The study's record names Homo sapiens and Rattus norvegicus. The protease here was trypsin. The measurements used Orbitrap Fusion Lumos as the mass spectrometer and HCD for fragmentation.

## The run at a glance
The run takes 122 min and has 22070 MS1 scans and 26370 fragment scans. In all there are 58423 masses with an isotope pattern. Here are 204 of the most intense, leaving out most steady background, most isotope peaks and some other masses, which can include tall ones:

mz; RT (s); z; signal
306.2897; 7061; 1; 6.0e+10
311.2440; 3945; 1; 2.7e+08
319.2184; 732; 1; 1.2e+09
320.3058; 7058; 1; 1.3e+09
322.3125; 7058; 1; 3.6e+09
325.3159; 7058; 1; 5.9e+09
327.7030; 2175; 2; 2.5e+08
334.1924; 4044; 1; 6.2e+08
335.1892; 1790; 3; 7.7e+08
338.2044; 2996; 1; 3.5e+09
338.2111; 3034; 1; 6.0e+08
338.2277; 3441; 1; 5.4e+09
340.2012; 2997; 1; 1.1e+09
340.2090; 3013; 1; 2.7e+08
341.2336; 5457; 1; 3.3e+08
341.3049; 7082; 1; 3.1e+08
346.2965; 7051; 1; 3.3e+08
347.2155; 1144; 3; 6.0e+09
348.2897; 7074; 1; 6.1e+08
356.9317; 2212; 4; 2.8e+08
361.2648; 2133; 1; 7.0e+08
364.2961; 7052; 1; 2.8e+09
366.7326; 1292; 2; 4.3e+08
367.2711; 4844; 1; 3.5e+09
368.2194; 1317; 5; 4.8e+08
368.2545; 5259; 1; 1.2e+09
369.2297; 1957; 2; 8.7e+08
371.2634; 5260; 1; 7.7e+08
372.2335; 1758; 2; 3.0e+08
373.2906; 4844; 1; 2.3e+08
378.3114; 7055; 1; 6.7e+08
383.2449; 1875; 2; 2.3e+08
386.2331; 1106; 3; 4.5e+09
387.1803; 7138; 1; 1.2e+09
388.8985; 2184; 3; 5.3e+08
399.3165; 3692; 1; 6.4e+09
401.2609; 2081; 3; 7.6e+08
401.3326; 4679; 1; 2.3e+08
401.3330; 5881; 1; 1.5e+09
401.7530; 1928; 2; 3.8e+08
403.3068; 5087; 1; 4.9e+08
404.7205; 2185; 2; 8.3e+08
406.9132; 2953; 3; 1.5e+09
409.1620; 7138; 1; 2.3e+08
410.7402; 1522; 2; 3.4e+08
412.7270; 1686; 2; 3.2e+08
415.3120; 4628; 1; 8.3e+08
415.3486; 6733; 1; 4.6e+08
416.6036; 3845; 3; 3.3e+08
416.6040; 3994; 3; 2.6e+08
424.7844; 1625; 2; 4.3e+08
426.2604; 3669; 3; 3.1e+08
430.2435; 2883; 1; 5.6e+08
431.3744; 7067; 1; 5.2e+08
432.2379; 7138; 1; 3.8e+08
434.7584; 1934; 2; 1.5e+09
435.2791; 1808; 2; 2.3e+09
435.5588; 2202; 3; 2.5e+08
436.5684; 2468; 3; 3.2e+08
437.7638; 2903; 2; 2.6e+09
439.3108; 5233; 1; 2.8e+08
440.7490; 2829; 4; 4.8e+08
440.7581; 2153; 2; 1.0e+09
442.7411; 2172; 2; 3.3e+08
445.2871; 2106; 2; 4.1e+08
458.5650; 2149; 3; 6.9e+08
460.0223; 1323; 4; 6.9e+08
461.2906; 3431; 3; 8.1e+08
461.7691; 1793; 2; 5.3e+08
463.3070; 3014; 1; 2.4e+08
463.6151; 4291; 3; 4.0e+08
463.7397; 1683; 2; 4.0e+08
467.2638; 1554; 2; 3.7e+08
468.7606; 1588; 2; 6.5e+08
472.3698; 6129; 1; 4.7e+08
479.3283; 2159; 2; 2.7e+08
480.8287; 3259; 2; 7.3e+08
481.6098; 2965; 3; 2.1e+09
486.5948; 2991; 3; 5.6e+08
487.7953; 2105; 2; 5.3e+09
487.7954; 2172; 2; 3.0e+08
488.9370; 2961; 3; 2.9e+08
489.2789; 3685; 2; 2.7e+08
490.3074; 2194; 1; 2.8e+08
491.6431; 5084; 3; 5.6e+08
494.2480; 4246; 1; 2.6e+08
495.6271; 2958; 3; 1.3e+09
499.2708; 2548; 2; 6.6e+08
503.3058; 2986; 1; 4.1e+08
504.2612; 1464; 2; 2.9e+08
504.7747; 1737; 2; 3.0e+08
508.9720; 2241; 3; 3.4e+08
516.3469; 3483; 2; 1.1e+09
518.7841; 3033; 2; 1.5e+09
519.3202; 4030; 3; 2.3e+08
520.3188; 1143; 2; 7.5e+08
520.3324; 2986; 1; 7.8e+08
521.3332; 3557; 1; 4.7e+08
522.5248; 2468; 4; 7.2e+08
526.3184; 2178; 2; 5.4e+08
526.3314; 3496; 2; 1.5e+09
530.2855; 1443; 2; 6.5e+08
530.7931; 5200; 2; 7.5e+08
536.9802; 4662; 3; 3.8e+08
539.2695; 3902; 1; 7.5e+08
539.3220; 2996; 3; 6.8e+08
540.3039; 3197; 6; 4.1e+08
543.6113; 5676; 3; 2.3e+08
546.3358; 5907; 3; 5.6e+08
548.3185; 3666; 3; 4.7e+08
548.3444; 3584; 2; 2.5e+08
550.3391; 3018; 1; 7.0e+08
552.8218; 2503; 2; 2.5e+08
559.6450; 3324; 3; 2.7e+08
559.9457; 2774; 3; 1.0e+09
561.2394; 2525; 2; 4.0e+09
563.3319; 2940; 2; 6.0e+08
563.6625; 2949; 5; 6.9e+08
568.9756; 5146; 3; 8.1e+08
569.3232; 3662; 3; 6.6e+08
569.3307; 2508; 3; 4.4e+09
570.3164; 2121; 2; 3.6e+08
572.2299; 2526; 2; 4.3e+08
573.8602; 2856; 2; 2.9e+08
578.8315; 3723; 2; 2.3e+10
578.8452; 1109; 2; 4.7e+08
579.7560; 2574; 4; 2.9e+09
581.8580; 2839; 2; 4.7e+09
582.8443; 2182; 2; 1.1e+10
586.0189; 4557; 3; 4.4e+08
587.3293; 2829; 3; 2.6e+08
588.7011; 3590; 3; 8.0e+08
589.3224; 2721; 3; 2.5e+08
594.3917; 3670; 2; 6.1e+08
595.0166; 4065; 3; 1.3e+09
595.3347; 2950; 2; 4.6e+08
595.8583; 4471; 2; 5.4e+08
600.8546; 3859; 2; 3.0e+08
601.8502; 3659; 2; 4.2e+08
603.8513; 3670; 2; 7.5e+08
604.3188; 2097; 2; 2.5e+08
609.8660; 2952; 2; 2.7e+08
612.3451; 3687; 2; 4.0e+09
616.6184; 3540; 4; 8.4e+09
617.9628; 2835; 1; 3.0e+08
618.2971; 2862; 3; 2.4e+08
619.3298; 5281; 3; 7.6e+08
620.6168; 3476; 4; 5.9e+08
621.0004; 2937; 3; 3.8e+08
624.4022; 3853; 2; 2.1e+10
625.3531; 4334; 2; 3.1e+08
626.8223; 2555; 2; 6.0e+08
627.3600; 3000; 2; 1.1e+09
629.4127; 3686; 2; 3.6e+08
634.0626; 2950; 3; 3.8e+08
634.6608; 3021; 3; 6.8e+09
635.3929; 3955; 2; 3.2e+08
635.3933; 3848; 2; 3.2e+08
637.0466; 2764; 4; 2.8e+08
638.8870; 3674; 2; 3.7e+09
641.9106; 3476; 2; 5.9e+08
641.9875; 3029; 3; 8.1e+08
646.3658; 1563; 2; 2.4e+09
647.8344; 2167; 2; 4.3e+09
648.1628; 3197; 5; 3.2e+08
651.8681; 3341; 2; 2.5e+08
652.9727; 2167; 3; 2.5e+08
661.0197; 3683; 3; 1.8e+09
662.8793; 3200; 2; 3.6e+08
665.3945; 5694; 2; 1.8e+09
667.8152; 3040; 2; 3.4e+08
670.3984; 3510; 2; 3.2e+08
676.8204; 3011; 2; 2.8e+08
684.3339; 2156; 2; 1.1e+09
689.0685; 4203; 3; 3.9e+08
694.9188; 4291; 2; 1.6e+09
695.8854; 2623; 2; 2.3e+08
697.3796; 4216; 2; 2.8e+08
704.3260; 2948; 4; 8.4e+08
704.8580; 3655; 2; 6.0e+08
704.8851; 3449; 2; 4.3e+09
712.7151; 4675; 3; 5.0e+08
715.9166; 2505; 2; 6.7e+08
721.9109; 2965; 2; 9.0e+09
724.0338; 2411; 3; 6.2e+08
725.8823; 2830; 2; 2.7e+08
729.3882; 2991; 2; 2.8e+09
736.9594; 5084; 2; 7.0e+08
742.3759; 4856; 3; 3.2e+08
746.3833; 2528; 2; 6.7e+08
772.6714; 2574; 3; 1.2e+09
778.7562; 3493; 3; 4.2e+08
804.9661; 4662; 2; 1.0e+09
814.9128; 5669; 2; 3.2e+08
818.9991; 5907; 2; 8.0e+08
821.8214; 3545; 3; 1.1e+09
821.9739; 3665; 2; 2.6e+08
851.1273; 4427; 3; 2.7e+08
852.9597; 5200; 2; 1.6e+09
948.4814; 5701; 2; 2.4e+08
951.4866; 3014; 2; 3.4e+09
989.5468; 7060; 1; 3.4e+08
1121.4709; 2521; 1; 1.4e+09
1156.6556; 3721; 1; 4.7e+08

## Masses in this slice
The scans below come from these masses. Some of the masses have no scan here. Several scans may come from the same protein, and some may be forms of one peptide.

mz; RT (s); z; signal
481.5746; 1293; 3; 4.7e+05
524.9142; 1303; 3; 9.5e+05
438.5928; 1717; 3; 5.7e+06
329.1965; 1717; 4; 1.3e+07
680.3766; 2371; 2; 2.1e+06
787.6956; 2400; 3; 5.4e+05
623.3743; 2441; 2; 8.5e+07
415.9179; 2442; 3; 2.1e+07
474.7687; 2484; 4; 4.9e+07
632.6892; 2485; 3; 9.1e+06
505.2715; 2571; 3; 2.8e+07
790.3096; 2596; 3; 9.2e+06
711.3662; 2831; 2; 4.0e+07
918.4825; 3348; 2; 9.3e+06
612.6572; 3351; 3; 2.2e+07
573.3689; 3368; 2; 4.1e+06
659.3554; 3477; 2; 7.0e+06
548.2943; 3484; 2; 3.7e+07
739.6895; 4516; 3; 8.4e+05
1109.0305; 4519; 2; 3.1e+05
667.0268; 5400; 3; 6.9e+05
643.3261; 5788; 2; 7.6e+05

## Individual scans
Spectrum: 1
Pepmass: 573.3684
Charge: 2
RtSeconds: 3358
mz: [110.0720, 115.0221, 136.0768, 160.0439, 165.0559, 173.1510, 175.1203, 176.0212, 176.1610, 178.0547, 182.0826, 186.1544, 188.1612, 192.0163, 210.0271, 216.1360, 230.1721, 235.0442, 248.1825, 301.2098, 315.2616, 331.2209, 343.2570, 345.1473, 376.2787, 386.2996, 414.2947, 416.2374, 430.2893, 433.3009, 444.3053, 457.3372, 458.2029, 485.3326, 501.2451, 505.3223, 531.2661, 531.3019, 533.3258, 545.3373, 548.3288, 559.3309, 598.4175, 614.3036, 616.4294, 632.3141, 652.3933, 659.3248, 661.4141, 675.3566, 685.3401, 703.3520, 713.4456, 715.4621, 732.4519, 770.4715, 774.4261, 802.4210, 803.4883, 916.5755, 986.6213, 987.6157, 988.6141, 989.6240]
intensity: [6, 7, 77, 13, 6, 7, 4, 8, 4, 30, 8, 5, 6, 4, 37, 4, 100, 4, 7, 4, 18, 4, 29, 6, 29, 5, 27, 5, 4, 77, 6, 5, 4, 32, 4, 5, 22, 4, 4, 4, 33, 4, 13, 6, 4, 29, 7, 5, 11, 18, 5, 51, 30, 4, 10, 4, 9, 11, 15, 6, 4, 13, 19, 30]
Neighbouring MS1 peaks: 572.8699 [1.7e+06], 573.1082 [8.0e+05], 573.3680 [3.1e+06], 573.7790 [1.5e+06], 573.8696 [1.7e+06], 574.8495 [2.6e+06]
Suggested sequence: [+229.1629]-LAALN[+0.9840]GK[+229.1629]
Conf.: very high, 99%
From: Neural cell adhesion molecule 1 (NCAM1, P13591, Homo sapiens)
Peak labels: 230.1721 (intact tag); 315.2616 (a1); 343.2570 (b1); 376.2787 (y1); 386.2996 (a2); 414.2947 (b2); 433.3009 (y2); 457.3372 (a3); 485.3326 (b3); 531.3019 (y3-NH3); 548.3288 (y3); 598.4175 (b4); 661.4141 (y4); 713.4456 (b5); 732.4519 (y5); 770.4715 (b6); 803.4883 (y6)

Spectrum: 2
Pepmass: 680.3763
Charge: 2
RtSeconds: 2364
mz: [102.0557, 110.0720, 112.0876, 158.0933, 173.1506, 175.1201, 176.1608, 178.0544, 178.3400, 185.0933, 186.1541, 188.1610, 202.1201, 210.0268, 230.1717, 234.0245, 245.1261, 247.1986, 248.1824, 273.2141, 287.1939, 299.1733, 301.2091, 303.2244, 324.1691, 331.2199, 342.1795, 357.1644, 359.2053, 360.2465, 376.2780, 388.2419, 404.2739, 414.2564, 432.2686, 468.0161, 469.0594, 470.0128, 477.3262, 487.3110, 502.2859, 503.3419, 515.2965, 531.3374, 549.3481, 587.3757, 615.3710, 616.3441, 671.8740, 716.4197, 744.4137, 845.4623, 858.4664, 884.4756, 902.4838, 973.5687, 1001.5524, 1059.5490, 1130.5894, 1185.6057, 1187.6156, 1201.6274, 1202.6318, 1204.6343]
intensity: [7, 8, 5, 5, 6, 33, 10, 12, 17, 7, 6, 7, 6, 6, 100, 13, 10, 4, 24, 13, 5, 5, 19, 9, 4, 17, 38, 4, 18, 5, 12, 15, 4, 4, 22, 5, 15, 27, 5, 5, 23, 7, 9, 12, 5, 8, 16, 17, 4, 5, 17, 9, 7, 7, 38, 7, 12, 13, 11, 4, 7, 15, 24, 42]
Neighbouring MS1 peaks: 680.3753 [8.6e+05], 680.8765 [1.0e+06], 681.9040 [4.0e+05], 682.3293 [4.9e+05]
Suggested sequence: [+229.1629]-ASNLETGVPSR
Conf.: very high, 99%
From: Immunoglobulin kappa variable 1-33 (IGKV1-33, P01594, Homo sapiens)
Peak labels: 102.0557 (E immonium); 112.0876 (R-NH3 immonium); 158.0933 (y1-NH3); 175.1201 (y1); 230.1717 (intact tag); 245.1261 (y2-NH3); 273.2141 (a1); 301.2091 (b1); 342.1795 (y3-NH3); 359.2053 (y3); 360.2465 (a2); 388.2419 (b2); 502.2859 (b3); 515.2965 (y5); 587.3757 (a4); 615.3710 (b4); 616.3441 (y6); 716.4197 (a5); 744.4137 (b5); 845.4623 (b6); 858.4664 (y8); 884.4756 (b7-H2O); 902.4838 (b7); 1001.5524 (b8); 1059.5490 (y10)

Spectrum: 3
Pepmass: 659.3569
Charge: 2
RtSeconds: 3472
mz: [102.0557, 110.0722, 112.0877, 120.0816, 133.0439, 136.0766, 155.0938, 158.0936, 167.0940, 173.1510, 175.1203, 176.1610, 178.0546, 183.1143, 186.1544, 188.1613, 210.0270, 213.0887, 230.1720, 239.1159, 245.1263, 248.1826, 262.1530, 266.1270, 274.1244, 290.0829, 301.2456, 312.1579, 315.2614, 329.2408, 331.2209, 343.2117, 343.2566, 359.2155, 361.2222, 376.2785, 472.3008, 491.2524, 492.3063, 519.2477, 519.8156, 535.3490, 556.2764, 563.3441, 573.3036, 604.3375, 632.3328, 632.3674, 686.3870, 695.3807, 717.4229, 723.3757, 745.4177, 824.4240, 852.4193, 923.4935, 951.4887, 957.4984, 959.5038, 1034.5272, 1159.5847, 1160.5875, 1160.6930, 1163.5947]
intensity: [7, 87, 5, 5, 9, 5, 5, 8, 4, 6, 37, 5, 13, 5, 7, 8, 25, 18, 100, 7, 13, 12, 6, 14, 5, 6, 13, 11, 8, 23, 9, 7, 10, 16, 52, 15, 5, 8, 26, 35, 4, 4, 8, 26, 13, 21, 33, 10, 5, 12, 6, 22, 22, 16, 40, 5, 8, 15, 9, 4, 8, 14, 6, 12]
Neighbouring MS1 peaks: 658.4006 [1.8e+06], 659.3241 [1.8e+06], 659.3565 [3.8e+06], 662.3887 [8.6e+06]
Suggested sequence: [+229.1629]-EC[+57.0215]IIPDVSR
Conf.: very high, 99%
From: Protein O-linked-mannose beta-1,2-N-acetylglucosaminyltransferase 1 (POMGNT1, Q8WZA1, Homo sapiens)
Peak labels: 102.0557 (E immonium); 112.0877 (R-NH3 immonium); 133.0439 (C(cam) immonium); 158.0936 (y1-NH3); 175.1203 (y1); 230.1720 (intact tag); 245.1263 (y2-NH3); 262.1530 (y2); 312.1579 (internal PDV); 331.2209 (a1); 343.2117 (y3-H2O); 359.2155 (b1); 361.2222 (y3); 491.2524 (a2); 519.2477 (b2); 556.2764 (y5-NH3); 573.3036 (y5); 604.3375 (a3); 632.3328 (b3); 686.3870 (y6); 717.4229 (a4); 745.4177 (b4); 957.4984 (b6); 959.5038 (y8)

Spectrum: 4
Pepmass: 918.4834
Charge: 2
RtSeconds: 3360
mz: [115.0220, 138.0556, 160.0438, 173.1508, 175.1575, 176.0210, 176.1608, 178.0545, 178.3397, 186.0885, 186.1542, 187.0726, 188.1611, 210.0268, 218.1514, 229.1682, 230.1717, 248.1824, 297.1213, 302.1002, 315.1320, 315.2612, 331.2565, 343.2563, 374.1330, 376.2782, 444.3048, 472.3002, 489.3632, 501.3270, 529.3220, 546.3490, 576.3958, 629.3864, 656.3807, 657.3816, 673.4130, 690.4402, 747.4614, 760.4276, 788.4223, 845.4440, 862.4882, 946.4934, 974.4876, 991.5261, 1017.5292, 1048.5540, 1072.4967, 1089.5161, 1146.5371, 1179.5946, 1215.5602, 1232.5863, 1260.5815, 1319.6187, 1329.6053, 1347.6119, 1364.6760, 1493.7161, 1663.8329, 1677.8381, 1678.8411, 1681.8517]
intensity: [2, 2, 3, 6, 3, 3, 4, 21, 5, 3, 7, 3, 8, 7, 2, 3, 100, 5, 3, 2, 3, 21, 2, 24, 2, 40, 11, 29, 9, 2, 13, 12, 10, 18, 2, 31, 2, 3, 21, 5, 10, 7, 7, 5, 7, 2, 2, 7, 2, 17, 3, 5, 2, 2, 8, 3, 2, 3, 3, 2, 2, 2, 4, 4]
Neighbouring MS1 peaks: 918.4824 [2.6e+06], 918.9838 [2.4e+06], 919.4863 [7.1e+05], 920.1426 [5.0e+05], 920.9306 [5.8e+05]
Suggested sequence: [+229.1629]-LEGQMGEDGNSIK[+229.1629]
Conf.: very high, 99%
From: Neural cell adhesion molecule 1 (NCAM1, P13591, Homo sapiens)
Peak labels: 186.0885 (internal GQ); 187.0726 (internal EG); 230.1717 (intact tag); 297.1213 (internal EGQ-H2O); 302.1002 (internal GED); 315.1320 (internal EGQ); 315.2612 (a1); 343.2563 (b1); 374.1330 (internal DGNS); 376.2782 (y1); 444.3048 (a2); 472.3002 (b2); 489.3632 (y2); 501.3270 (a3); 529.3220 (b3); 576.3958 (y3); 629.3864 (a4); 657.3816 (b4); 673.4130 (y4-NH3); 690.4402 (y4); 747.4614 (y5); 760.4276 (a5); 788.4223 (b5); 845.4440 (b6); 862.4882 (y6); 946.4934 (a7); 974.4876 (b7); 991.5261 (y7); 1048.5540 (y8); 1072.4967 (b8-NH3); 1089.5161 (b8); 1146.5371 (b9); 1179.5946 (y9); 1232.5863 (a10); 1260.5815 (b10); 1319.6187 (a11); 1329.6053 (b11-H2O); 1347.6119 (b11); 1364.6760 (y11); 1493.7161 (y12)

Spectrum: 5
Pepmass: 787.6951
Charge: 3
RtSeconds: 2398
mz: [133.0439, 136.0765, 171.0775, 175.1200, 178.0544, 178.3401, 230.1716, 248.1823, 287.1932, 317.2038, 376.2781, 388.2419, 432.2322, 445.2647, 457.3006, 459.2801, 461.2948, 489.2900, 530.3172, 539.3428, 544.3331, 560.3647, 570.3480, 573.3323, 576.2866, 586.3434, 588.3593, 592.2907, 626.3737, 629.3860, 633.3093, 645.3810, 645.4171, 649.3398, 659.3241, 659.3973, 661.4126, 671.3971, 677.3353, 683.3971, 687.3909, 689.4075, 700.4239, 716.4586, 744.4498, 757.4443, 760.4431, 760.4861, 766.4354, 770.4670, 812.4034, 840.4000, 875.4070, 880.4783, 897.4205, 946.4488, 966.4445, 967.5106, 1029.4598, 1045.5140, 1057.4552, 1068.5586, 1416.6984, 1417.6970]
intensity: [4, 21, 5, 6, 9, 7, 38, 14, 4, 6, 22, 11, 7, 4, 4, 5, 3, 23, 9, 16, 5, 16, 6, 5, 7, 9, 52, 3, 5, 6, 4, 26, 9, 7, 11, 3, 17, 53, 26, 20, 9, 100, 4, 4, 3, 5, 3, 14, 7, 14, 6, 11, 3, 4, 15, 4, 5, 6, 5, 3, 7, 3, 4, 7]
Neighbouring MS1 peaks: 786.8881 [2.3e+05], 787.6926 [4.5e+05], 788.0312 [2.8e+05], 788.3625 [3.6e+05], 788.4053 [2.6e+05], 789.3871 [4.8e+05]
Suggested sequence: [+229.1629]-SDSGTYGC[+57.0215]TATSNM[+15.9949]GSYK[+229.1629]
Conf.: very high, 99%
From: Cell adhesion molecule 3 (CADM3, Q8N126, Homo sapiens)
Peak labels: 133.0439 (C(cam) immonium); 136.0765 (Y immonium); 230.1716 (intact tag); 317.2038 (b1); 376.2781 (y1); 432.2322 (b2); 539.3428 (y2); 576.2866 (b4); 626.3737 (y3); 649.3398 (a5); 659.3241 (b5-H2O); 677.3353 (b5); 683.3971 (y4); 766.4354 (y5-CH4SO); 812.4034 (a6); 840.4000 (b6); 880.4783 (y6-CH4SO); 897.4205 (b7); 967.5106 (y7-CH4SO); 1029.4598 (a8); 1057.4552 (b8); 1068.5586 (y8-CH4SO)

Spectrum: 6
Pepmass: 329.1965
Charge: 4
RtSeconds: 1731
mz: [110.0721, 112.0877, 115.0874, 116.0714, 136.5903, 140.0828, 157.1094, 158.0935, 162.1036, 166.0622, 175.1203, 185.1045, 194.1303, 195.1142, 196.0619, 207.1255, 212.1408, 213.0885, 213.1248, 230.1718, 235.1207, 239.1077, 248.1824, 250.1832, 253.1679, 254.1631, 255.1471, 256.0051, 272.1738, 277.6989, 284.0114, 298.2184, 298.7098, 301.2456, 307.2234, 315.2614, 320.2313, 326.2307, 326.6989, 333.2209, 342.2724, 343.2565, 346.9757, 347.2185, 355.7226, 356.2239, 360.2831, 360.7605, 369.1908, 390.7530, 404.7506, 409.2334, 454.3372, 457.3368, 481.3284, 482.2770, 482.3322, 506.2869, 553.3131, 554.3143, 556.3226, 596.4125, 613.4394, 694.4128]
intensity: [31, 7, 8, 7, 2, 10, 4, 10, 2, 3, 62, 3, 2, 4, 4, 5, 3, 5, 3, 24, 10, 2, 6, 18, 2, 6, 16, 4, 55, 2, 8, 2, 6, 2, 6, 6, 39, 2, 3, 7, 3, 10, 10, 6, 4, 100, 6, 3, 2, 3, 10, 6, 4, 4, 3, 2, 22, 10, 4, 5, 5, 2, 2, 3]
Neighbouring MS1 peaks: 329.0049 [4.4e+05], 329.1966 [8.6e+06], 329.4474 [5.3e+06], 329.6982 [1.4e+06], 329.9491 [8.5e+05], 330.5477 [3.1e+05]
Suggested sequence: [+229.1629]-IRPDPPHPR
Conf.: very high, 99%
From: Cell adhesion molecule 3 (CADM3, Q8N126, Homo sapiens)
Peak labels: 110.0721 (H immonium); 112.0877 (R-NH3 immonium); 136.5903 (y2^2+); 157.1094 (y1-H2O); 158.0935 (y1-NH3); 175.1203 (y1); 195.1142 (internal PP); 207.1255 (internal PH-CO); 213.0885 (internal PD); 230.1718 (intact tag); 235.1207 (internal PH); 250.1832 (b2^2+); 254.1631 (y2-H2O); 255.1471 (y2-NH3); 272.1738 (y2); 298.7098 (b3^2+); 315.2614 (a1); 343.2565 (b1); 347.2185 (b4-H2O^2+); 356.2239 (b4^2+); 369.1908 (internal RPD); 404.7506 (b5^2+); 409.2334 (y3); 482.3322 (b2-NH3); 506.2869 (y4); 596.4125 (b3); 694.4128 (b4-NH3)

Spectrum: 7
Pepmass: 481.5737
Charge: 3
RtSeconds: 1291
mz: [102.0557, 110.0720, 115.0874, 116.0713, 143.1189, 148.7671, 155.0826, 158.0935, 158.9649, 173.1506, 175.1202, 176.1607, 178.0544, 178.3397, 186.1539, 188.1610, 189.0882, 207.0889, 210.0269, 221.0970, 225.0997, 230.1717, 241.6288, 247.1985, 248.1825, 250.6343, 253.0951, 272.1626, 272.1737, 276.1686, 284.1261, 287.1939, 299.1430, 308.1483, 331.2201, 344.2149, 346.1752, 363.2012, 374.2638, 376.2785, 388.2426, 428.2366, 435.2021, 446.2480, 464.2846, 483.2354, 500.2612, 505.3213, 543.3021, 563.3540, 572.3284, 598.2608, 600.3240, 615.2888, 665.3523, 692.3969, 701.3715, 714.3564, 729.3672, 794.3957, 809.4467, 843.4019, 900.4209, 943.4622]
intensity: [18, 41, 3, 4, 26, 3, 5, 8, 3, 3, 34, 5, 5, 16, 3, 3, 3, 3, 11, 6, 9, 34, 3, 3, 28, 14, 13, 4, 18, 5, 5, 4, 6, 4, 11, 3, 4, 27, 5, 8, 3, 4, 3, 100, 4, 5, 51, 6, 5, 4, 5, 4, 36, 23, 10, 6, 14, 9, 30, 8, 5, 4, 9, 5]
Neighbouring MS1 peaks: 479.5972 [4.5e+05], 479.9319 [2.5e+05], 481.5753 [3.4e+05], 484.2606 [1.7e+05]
Suggested sequence: [+229.1629]-TDPGEVDHSTR
Conf.: very high, 99%
From: Seizure 6-like protein (SEZ6L, Q9BYH1, Homo sapiens)
Peak labels: 102.0557 (E immonium); 110.0720 (H immonium); 155.0826 (internal PG); 158.0935 (y1-NH3); 175.1202 (y1); 189.0882 (internal ST); 207.0889 (internal HS-H2O); 225.0997 (internal HS); 230.1717 (intact tag); 241.6288 (y4-H2O^2+); 250.6343 (y4^2+); 253.0951 (internal DH); 276.1686 (y2); 284.1261 (internal PGE); 299.1430 (y5-H2O^2+); 308.1483 (y5^2+); 331.2201 (b1); 346.1752 (y3-NH3); 363.2012 (y3); 428.2366 (b2-H2O); 446.2480 (b2); 483.2354 (y4-NH3); 500.2612 (y4); 543.3021 (b3); 572.3284 (a4); 598.2608 (y5-NH3); 600.3240 (b4); 615.2888 (y5); 701.3715 (a5); 714.3564 (y6); 729.3672 (b5); 843.4019 (y7); 900.4209 (y8); 943.4622 (b7)

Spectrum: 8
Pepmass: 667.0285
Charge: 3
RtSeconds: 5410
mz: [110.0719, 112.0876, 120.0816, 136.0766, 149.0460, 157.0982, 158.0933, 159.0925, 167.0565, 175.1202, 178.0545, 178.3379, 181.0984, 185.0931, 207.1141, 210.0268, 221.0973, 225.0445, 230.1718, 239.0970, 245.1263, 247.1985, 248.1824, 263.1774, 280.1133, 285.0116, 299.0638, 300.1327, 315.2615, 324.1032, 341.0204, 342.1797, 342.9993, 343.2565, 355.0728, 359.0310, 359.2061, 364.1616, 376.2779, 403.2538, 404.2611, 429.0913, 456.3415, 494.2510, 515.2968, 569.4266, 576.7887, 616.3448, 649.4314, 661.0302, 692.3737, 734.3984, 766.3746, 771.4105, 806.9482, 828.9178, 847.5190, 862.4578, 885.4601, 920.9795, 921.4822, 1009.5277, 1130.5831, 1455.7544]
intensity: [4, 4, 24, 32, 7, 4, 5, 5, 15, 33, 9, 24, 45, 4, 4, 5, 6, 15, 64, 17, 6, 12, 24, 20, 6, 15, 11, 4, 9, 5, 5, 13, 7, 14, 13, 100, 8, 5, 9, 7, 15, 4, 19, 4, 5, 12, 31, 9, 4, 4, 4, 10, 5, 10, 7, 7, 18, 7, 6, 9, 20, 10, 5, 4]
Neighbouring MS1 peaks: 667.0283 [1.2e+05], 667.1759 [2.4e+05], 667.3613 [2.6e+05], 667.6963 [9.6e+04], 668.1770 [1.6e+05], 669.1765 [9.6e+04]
Relative to scan 2, the neutral mass is about 639.33 Da heavier. Recurring here: that scan's y1, y3, y5 and y6.
Suggested sequence: [+229.1629]-LLIYDASNLETGVPSR and a sodium ion in place of a proton (+21.982 Da), position not fixed by the fragments
Conf.: high, 90%
From: Immunoglobulin kappa variable 1-33 (IGKV1-33, P01594, Homo sapiens)
Peak labels: 112.0876 (R-NH3 immonium); 136.0766 (Y immonium); 158.0933 (y1-NH3); 175.1202 (y1); 230.1718 (intact tag); 245.1263 (y2-NH3); 315.2615 (a1); 342.1797 (y3-NH3); 343.2565 (b1); 359.2061 (y3); 456.3415 (b2); 515.2968 (y5); 569.4266 (b3); 576.7887 (y11^2+); 616.3448 (y6); 661.0302 (parent-H2O^3+); 828.9178 (y15^2+); 847.5190 (b5)

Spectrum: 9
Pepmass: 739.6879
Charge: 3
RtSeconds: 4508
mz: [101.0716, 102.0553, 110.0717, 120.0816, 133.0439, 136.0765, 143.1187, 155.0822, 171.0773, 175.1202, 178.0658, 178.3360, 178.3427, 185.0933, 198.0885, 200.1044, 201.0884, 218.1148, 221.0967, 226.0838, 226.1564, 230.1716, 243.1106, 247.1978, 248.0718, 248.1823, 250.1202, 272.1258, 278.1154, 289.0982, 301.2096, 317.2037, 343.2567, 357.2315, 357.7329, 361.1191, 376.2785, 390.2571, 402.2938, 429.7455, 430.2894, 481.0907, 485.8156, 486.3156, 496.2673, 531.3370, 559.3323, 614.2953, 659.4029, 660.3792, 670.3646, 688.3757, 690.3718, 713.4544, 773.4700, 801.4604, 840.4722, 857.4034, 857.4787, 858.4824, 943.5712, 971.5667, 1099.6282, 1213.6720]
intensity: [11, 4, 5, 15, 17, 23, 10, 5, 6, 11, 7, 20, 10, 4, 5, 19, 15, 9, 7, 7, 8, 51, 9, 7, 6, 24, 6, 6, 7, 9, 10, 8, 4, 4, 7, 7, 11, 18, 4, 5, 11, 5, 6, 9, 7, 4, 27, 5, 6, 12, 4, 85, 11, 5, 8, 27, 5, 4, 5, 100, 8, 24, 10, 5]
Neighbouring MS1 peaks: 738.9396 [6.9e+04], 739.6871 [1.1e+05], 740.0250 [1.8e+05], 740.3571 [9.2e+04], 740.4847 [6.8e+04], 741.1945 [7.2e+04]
Suggested sequence: [+229.1629]-SLEEIGIQNYSTTSSC[+57.0215]QA
Conf.: very high, 99%
From: Podocalyxin-like protein 2 (PODXL2, Q9NZ53, Homo sapiens)
Peak labels: 101.0716 (Q immonium); 102.0553 (E immonium); 133.0439 (C(cam) immonium); 136.0765 (Y immonium); 200.1044 (y2-H2O); 201.0884 (y2-NH3); 218.1148 (y2); 230.1716 (intact tag); 243.1106 (internal QN); 248.0718 (internal SC[+57.0215]); 250.1202 (internal NY-CO); 278.1154 (internal NY); 289.0982 (internal C[+57.0215]Q); 317.2037 (b1); 361.1191 (y3-NH3); 402.2938 (a2); 430.2894 (b2); 531.3370 (a3); 559.3323 (b3); 660.3792 (a4); 670.3646 (b4-H2O); 688.3757 (b4); 773.4700 (a5); 801.4604 (b5); 840.4722 (b6-H2O); 858.4824 (b6); 943.5712 (a7); 971.5667 (b7); 1099.6282 (b8); 1213.6720 (b9)

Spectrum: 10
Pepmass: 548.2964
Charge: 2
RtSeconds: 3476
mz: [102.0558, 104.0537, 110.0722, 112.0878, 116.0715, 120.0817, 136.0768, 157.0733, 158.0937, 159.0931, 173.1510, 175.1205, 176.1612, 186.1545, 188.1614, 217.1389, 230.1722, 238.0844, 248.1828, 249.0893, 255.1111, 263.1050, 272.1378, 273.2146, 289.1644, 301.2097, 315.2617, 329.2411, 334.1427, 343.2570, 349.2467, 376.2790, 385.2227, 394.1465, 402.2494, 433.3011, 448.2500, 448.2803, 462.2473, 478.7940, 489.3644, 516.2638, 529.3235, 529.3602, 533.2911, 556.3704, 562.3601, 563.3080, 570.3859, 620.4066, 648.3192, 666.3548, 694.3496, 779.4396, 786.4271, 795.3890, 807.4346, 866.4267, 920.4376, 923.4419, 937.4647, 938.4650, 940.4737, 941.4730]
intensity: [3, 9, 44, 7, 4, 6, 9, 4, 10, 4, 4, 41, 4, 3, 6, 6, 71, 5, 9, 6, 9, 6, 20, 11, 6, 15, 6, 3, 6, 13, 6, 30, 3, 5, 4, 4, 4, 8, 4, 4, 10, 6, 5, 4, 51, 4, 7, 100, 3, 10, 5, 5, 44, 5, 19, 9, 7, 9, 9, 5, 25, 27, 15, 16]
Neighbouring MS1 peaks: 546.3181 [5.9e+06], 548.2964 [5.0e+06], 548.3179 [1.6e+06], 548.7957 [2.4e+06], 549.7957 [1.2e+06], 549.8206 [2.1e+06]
Suggested sequence: [+229.1629]-AFDMINR
Conf.: very high, 99%
From: Probable serine carboxypeptidase CPVL (CPVL, Q9H3G5, Homo sapiens)
Peak labels: 104.0537 (M immonium); 112.0878 (R-NH3 immonium); 120.0817 (F immonium); 158.0937 (y1-NH3); 175.1205 (y1); 230.1722 (intact tag); 263.1050 (internal FD); 272.1378 (y2-NH3); 273.2146 (a1); 289.1644 (y2); 301.2097 (b1); 385.2227 (y3-NH3); 394.1465 (internal FDM); 402.2494 (y3); 448.2803 (b2); 516.2638 (y4-NH3); 533.2911 (y4); 563.3080 (b3); 648.3192 (y5); 666.3548 (a4); 694.3496 (b4); 779.4396 (a5); 795.3890 (y6); 807.4346 (b5)

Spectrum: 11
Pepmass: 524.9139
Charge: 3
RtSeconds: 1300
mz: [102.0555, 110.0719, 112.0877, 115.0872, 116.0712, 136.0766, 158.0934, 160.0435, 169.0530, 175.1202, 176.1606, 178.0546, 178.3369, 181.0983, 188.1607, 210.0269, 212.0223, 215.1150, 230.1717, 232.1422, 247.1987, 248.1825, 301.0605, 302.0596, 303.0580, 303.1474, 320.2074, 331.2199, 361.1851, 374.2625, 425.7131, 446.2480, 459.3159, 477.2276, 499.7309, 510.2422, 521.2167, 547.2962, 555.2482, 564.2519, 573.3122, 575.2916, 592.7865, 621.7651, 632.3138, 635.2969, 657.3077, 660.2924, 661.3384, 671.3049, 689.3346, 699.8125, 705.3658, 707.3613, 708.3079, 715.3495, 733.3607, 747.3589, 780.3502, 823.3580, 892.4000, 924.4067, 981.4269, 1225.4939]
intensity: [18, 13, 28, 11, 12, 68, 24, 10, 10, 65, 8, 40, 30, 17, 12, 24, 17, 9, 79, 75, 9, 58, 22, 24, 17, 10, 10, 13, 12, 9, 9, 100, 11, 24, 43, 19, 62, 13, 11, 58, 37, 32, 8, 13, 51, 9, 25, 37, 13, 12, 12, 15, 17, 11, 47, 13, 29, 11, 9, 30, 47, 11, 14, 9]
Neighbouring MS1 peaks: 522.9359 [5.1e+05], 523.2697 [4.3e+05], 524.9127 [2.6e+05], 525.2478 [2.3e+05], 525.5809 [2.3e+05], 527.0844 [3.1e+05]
Suggested sequence: [+229.1629]-TDEGTYRC[+57.0215]EGR
Conf.: very high, 99%
From: Neural cell adhesion molecule 1 (NCAM1, P13591, Homo sapiens)
Peak labels: 102.0555 (E immonium); 112.0877 (R-NH3 immonium); 136.0766 (Y immonium); 158.0934 (y1-NH3); 175.1202 (y1); 181.0983 (y3^2+); 215.1150 (y2-NH3); 230.1717 (intact tag); 232.1422 (y2); 331.2199 (b1); 361.1851 (y3); 446.2480 (b2); 499.7309 (y8^2+); 521.2167 (y4); 547.2962 (a3); 555.2482 (y9-H2O^2+); 564.2519 (y9^2+); 575.2916 (b3); 621.7651 (y10^2+); 632.3138 (b4); 660.2924 (y5-NH3); 671.3049 (b9^2+); 699.8125 (b10^2+); 705.3658 (a5); 715.3495 (b5-H2O); 733.3607 (b5); 823.3580 (y6-NH3); 924.4067 (y7-NH3); 981.4269 (y8-NH3); 1225.4939 (y10-NH3)

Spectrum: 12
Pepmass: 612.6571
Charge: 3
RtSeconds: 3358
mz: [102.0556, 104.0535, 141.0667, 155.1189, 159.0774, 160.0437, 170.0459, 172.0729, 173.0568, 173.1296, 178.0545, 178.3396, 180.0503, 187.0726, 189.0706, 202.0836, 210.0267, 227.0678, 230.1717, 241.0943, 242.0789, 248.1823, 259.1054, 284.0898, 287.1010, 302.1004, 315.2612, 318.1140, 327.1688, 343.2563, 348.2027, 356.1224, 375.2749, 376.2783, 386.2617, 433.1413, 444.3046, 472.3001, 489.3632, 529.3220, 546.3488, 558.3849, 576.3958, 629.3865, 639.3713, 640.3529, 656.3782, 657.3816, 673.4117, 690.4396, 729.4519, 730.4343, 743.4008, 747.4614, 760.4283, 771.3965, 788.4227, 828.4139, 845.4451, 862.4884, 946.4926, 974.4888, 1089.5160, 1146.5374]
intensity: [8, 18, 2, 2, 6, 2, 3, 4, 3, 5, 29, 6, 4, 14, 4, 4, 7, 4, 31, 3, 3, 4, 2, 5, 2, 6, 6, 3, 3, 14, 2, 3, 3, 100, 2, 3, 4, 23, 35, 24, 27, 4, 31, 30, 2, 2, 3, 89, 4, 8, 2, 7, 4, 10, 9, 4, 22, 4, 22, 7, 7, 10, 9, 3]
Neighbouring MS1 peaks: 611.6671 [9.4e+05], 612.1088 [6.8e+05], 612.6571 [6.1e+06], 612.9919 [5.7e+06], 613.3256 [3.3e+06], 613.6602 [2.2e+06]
The same neutral mass as scan 4, in a different charge state and at about the same time. The peaks in common include that scan's b8, b9, y1, y2, y3, y4, y5 and y6.
Suggested sequence: [+229.1629]-LEGQMGEDGNSIK[+229.1629]
Conf.: very high, 99%
From: Neural cell adhesion molecule 1 (NCAM1, P13591, Homo sapiens)
Peak labels: 102.0556 (E immonium); 104.0535 (M immonium); 159.0774 (internal EG-CO); 172.0729 (internal GN); 173.0568 (internal DG); 187.0726 (internal EG); 189.0706 (internal MG); 202.0836 (internal NS); 230.1717 (intact tag); 241.0943 (internal GNS-H2O); 259.1054 (internal GNS); 284.0898 (internal GED-H2O); 287.1010 (internal DGN); 302.1004 (internal GED); 315.2612 (a1); 318.1140 (internal MGE); 343.2563 (b1); 376.2783 (y1); 433.1413 (internal MGED); 444.3046 (a2); 472.3001 (b2); 489.3632 (y2); 529.3220 (b3); 558.3849 (y3-H2O); 576.3958 (y3); 629.3865 (a4); 639.3713 (b4-H2O); 640.3529 (b4-NH3); 657.3816 (b4); 673.4117 (y4-NH3); 690.4396 (y4); 729.4519 (y5-H2O); 730.4343 (y5-NH3); 747.4614 (y5); 760.4283 (a5); 771.3965 (b5-NH3); 788.4227 (b5); 828.4139 (b6-NH3); 845.4451 (b6); 862.4884 (y6); 946.4926 (a7); 974.4888 (b7); 1089.5160 (b8); 1146.5374 (b9)

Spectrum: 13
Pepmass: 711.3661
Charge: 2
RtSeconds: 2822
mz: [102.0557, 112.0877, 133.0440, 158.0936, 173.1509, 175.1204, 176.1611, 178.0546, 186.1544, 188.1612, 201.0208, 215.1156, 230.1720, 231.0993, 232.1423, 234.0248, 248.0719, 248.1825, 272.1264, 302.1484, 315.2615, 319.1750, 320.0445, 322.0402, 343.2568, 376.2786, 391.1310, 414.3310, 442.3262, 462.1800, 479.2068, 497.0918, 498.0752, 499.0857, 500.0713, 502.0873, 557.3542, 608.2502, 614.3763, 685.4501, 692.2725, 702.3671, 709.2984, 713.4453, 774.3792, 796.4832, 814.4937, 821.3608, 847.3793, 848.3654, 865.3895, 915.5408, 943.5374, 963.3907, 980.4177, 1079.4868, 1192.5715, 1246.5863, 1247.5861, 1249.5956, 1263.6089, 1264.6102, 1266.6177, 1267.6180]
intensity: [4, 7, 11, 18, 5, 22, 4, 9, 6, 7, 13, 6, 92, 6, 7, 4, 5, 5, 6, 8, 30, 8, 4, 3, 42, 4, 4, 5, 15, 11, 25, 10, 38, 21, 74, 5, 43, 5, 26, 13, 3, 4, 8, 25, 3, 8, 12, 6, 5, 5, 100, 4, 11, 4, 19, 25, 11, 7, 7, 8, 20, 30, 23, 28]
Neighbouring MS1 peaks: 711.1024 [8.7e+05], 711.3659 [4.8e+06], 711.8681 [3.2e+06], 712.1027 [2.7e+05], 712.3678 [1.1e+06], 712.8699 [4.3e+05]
Suggested sequence: [+229.1629]-LVDGVTEC[+57.0215]SGR
Conf.: very high, 99%
From: Scavenger receptor cysteine-rich type 1 protein M130 (CD163, Q86VB7, Homo sapiens)
Peak labels: 102.0557 (E immonium); 112.0877 (R-NH3 immonium); 133.0440 (C(cam) immonium); 158.0936 (y1-NH3); 175.1204 (y1); 215.1156 (y2-NH3); 230.1720 (intact tag); 231.0993 (internal TE); 232.1423 (y2); 248.0719 (internal C[+57.0215]S); 272.1264 (internal VDG); 302.1484 (y3-NH3); 315.2615 (a1); 319.1750 (y3); 343.2568 (b1); 391.1310 (internal TEC[+57.0215]); 414.3310 (a2); 442.3262 (b2); 462.1800 (y4-NH3); 479.2068 (y4); 557.3542 (b3); 608.2502 (y5); 614.3763 (b4); 685.4501 (a5); 692.2725 (y6-NH3); 702.3671 (parent-H2O^2+); 709.2984 (y6); 713.4453 (b5); 796.4832 (b6-H2O); 814.4937 (b6); 847.3793 (y8-H2O); 848.3654 (y8-NH3); 865.3895 (y8); 915.5408 (a7); 943.5374 (b7); 963.3907 (y9-NH3); 980.4177 (y9); 1079.4868 (y10)

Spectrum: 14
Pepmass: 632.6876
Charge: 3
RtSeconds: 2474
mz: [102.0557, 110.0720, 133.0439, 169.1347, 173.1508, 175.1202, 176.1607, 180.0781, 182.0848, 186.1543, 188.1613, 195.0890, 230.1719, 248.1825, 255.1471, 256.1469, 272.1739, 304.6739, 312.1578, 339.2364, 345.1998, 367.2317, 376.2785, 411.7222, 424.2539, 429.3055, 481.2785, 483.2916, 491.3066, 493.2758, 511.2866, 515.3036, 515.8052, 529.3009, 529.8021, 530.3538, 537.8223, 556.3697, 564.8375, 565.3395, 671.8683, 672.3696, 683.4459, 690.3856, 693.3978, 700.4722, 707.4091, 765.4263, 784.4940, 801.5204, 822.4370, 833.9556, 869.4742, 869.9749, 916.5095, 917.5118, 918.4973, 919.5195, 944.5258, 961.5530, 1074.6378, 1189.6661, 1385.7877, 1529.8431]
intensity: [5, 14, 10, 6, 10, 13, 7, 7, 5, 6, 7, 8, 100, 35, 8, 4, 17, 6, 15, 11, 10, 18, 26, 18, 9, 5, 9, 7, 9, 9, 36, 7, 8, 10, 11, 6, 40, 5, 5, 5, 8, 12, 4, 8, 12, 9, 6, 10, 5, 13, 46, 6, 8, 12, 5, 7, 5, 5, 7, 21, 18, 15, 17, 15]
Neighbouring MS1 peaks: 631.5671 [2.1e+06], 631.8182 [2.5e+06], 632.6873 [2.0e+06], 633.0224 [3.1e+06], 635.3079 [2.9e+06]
Suggested sequence: [+229.1629]-HGSPVDIC[+57.0215]TAK[+229.1629]PR
Conf.: very high, 99%
From: Antithrombin-III (SERPINC1, P01008, Homo sapiens)
Peak labels: 110.0720 (H immonium); 133.0439 (C(cam) immonium); 175.1202 (y1); 230.1719 (intact tag); 255.1471 (y2-NH3); 256.1469 (b3^2+); 272.1739 (y2); 304.6739 (b4^2+); 312.1578 (internal PVD); 339.2364 (a1); 345.1998 (b5-H2O^2+); 367.2317 (b1); 411.7222 (b6^2+); 424.2539 (b2); 429.3055 (internal AK[+229.1629]); 481.2785 (y6^2+); 483.2916 (a3); 493.2758 (b3-H2O); 511.2866 (b3); 530.3538 (internal TAK[+229.1629]); 537.8223 (y7^2+); 683.4459 (y4-NH3); 690.3856 (internal C[+57.0215]TAK[+229.1629]); 693.3978 (y10^2+); 700.4722 (y4); 707.4091 (b5); 765.4263 (y12^2+); 784.4940 (y5-NH3); 801.5204 (y5); 822.4370 (b6); 917.5118 (b7-H2O); 944.5258 (y6-NH3); 961.5530 (y6); 1074.6378 (y7); 1189.6661 (y8); 1385.7877 (y10); 1529.8431 (y12)

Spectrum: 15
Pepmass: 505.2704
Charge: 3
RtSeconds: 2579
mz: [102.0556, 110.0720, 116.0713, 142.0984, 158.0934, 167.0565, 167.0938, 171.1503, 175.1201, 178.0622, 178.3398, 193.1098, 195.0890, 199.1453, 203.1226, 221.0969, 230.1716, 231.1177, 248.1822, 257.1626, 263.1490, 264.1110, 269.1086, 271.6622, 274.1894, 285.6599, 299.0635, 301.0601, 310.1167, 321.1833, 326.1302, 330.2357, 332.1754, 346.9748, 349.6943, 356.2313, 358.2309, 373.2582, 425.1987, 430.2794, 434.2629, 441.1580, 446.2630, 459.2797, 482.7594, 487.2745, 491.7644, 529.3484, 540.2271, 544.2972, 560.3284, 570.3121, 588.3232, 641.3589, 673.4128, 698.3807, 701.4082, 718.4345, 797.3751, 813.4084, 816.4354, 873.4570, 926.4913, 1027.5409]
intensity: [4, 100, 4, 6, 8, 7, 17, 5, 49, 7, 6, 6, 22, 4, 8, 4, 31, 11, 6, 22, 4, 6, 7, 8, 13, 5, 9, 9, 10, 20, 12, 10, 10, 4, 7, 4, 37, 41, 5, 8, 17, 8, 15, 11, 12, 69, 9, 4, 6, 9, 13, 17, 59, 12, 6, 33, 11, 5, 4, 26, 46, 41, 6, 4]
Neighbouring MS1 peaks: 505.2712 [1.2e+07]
Suggested sequence: [+229.1629]-QETLDGHMVVR
Conf.: very high, 99%
From: Neural cell adhesion molecule 1 (NCAM1, P13591, Homo sapiens)
Peak labels: 102.0556 (E immonium); 110.0720 (H immonium); 158.0934 (y1-NH3); 167.0938 (internal GH-CO); 171.1503 (internal VV-CO); 175.1201 (y1); 195.0890 (internal GH); 199.1453 (internal VV); 203.1226 (internal MV-CO); 230.1716 (intact tag); 231.1177 (internal MV); 257.1626 (y2-NH3); 269.1086 (internal HM); 274.1894 (y2); 310.1167 (internal DGH); 321.1833 (y5^2+); 326.1302 (internal GHM); 330.2357 (a1); 349.6943 (y6^2+); 356.2313 (y3-NH3); 358.2309 (b1); 373.2582 (y3); 425.1987 (internal GHMV); 441.1580 (internal DGHM); 459.2797 (a2); 487.2745 (b2); 560.3284 (a3); 570.3121 (b3-H2O); 588.3232 (b3); 641.3589 (y5); 673.4128 (a4); 698.3807 (y6); 701.4082 (b4); 813.4084 (y7); 816.4354 (b5); 873.4570 (b6); 926.4913 (y8); 1027.5409 (y9)

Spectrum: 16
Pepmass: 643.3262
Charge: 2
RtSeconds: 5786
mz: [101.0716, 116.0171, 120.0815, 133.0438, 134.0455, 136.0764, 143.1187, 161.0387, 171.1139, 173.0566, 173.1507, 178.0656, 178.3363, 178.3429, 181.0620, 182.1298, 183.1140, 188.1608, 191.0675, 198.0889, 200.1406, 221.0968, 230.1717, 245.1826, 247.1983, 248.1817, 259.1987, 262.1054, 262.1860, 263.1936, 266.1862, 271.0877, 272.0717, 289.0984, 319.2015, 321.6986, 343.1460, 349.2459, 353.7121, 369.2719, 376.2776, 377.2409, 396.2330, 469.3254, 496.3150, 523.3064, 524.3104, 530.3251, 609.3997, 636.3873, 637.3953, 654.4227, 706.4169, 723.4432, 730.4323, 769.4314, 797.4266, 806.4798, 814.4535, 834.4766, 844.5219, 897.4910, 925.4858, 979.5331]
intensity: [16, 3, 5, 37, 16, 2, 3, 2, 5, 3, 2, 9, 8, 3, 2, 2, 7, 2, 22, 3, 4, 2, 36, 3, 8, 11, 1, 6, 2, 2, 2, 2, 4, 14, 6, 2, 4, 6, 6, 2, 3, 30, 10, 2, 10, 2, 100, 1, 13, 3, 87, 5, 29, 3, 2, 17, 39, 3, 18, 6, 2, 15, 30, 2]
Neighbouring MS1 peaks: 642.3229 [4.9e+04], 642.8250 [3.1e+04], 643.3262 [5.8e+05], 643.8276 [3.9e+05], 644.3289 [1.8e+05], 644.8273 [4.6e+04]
Suggested sequence: [+229.1629]-FFLC[+57.0215]QVAGD
Conf.: very high, 99%
From: Neural cell adhesion molecule 1 (NCAM1, P13591, Homo sapiens)
Peak labels: 101.0716 (Q immonium); 120.0815 (F immonium); 133.0438 (C(cam) immonium); 134.0455 (y1); 143.1187 (internal VA-CO); 171.1139 (internal VA); 173.0566 (y2-H2O); 191.0675 (y2); 230.1717 (intact tag); 262.1054 (y3); 289.0984 (internal C[+57.0215]Q); 349.2459 (a1); 377.2409 (b1); 496.3150 (a2); 524.3104 (b2); 609.3997 (a3); 637.3953 (b3); 769.4314 (a4); 797.4266 (b4); 897.4910 (a5); 925.4858 (b5)

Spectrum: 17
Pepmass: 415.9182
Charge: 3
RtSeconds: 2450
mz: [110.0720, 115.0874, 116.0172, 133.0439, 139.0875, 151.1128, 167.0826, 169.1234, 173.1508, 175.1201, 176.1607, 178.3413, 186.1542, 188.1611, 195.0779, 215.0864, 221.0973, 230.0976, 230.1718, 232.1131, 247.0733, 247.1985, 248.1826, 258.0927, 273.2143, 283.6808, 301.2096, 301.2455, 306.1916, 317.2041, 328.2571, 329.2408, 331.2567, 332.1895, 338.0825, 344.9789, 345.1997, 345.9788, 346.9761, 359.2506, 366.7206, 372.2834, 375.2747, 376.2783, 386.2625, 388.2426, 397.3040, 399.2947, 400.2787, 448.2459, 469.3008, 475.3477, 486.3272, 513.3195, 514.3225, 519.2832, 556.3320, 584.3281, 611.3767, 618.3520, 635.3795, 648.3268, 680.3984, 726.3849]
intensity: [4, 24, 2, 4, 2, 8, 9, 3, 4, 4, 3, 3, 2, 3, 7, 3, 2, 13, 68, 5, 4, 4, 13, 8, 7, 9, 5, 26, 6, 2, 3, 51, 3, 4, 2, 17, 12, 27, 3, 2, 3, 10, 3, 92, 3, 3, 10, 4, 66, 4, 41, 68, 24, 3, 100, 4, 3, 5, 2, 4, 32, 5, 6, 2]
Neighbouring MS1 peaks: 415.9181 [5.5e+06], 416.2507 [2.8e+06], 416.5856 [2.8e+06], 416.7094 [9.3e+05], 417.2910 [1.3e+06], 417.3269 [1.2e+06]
Suggested sequence: [+229.1629]-VANPC[+57.0215]VK[+229.1629]
Conf.: very high, 99%
From: Antithrombin-III (SERPINC1, P01008, Homo sapiens)
Peak labels: 133.0439 (C(cam) immonium); 230.0976 (internal PC[+57.0215]-CO); 230.1718 (intact tag); 258.0927 (internal PC[+57.0215]); 301.2455 (a1); 329.2408 (b1); 359.2506 (y1-NH3); 366.7206 (y4^2+); 372.2834 (a2); 376.2783 (y1); 400.2787 (b2); 475.3477 (y2); 486.3272 (a3); 514.3225 (b3); 611.3767 (b4); 618.3520 (y3-NH3); 635.3795 (y3)

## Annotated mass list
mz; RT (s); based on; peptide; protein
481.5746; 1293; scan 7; [+229.1629]-TDPGEVDHSTR; SEZ6L
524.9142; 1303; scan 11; [+229.1629]-TDEGTYRC[+57.0215]EGR; NCAM1
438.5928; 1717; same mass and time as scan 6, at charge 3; [+229.1629]-IRPDPPHPR; CADM3
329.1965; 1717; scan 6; [+229.1629]-IRPDPPHPR; CADM3
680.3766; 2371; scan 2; [+229.1629]-ASNLETGVPSR; IGKV1-33
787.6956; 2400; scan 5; [+229.1629]-SDSGTYGC[+57.0215]TATSNM[+15.9949]GSYK[+229.1629]; CADM3
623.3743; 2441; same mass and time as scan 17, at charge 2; [+229.1629]-VANPC[+57.0215]VK[+229.1629]; SERPINC1
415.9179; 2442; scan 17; [+229.1629]-VANPC[+57.0215]VK[+229.1629]; SERPINC1
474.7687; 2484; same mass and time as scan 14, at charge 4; [+229.1629]-HGSPVDIC[+57.0215]TAK[+229.1629]PR; SERPINC1
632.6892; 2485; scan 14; [+229.1629]-HGSPVDIC[+57.0215]TAK[+229.1629]PR; SERPINC1
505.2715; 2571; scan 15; [+229.1629]-QETLDGHMVVR; NCAM1
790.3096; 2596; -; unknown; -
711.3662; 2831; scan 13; [+229.1629]-LVDGVTEC[+57.0215]SGR; CD163
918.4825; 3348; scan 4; [+229.1629]-LEGQMGEDGNSIK[+229.1629]; NCAM1
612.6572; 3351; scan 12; [+229.1629]-LEGQMGEDGNSIK[+229.1629]; NCAM1
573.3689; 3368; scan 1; [+229.1629]-LAALN[+0.9840]GK[+229.1629]; NCAM1
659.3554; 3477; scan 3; [+229.1629]-EC[+57.0215]IIPDVSR; POMGNT1
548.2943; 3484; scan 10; [+229.1629]-AFDMINR; CPVL
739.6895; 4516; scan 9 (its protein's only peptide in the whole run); [+229.1629]-SLEEIGIQNYSTTSSC[+57.0215]QA; PODXL2 (rests on one peptide)
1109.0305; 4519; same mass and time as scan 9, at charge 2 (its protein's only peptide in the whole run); [+229.1629]-SLEEIGIQNYSTTSSC[+57.0215]QA; PODXL2 (rests on one peptide)
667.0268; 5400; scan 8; [+229.1629]-LLIYDASNLETGVPSR with a sodium ion in place of a proton (+21.982 Da) (unlocalised); IGKV1-33
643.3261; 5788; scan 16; [+229.1629]-FFLC[+57.0215]QVAGD; NCAM1

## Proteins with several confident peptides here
- Scans 1, 4, 11, 12, 15 and 16: 5 peptides of Neural cell adhesion molecule 1 (NCAM1, P13591, Homo sapiens). These scans cover residues 38-46, 182-192, 362-372, 586-592 and 617-629 of its 858 residues.
- Scans 2 and 8: 2 peptides of Immunoglobulin kappa variable 1-33 (IGKV1-33, P01594, Homo sapiens). These scans cover residues 68-83 of its 117 residues.
- Scans 5 and 6: 2 peptides of Cell adhesion molecule 3 (CADM3, Q8N126, Homo sapiens). These scans cover residues 237-245 and 292-309 of its 398 residues.
- Scans 14 and 17: 2 peptides of Antithrombin-III (SERPINC1, P01008, Homo sapiens). These scans cover residues 33-45 and 458-464 of its 464 residues.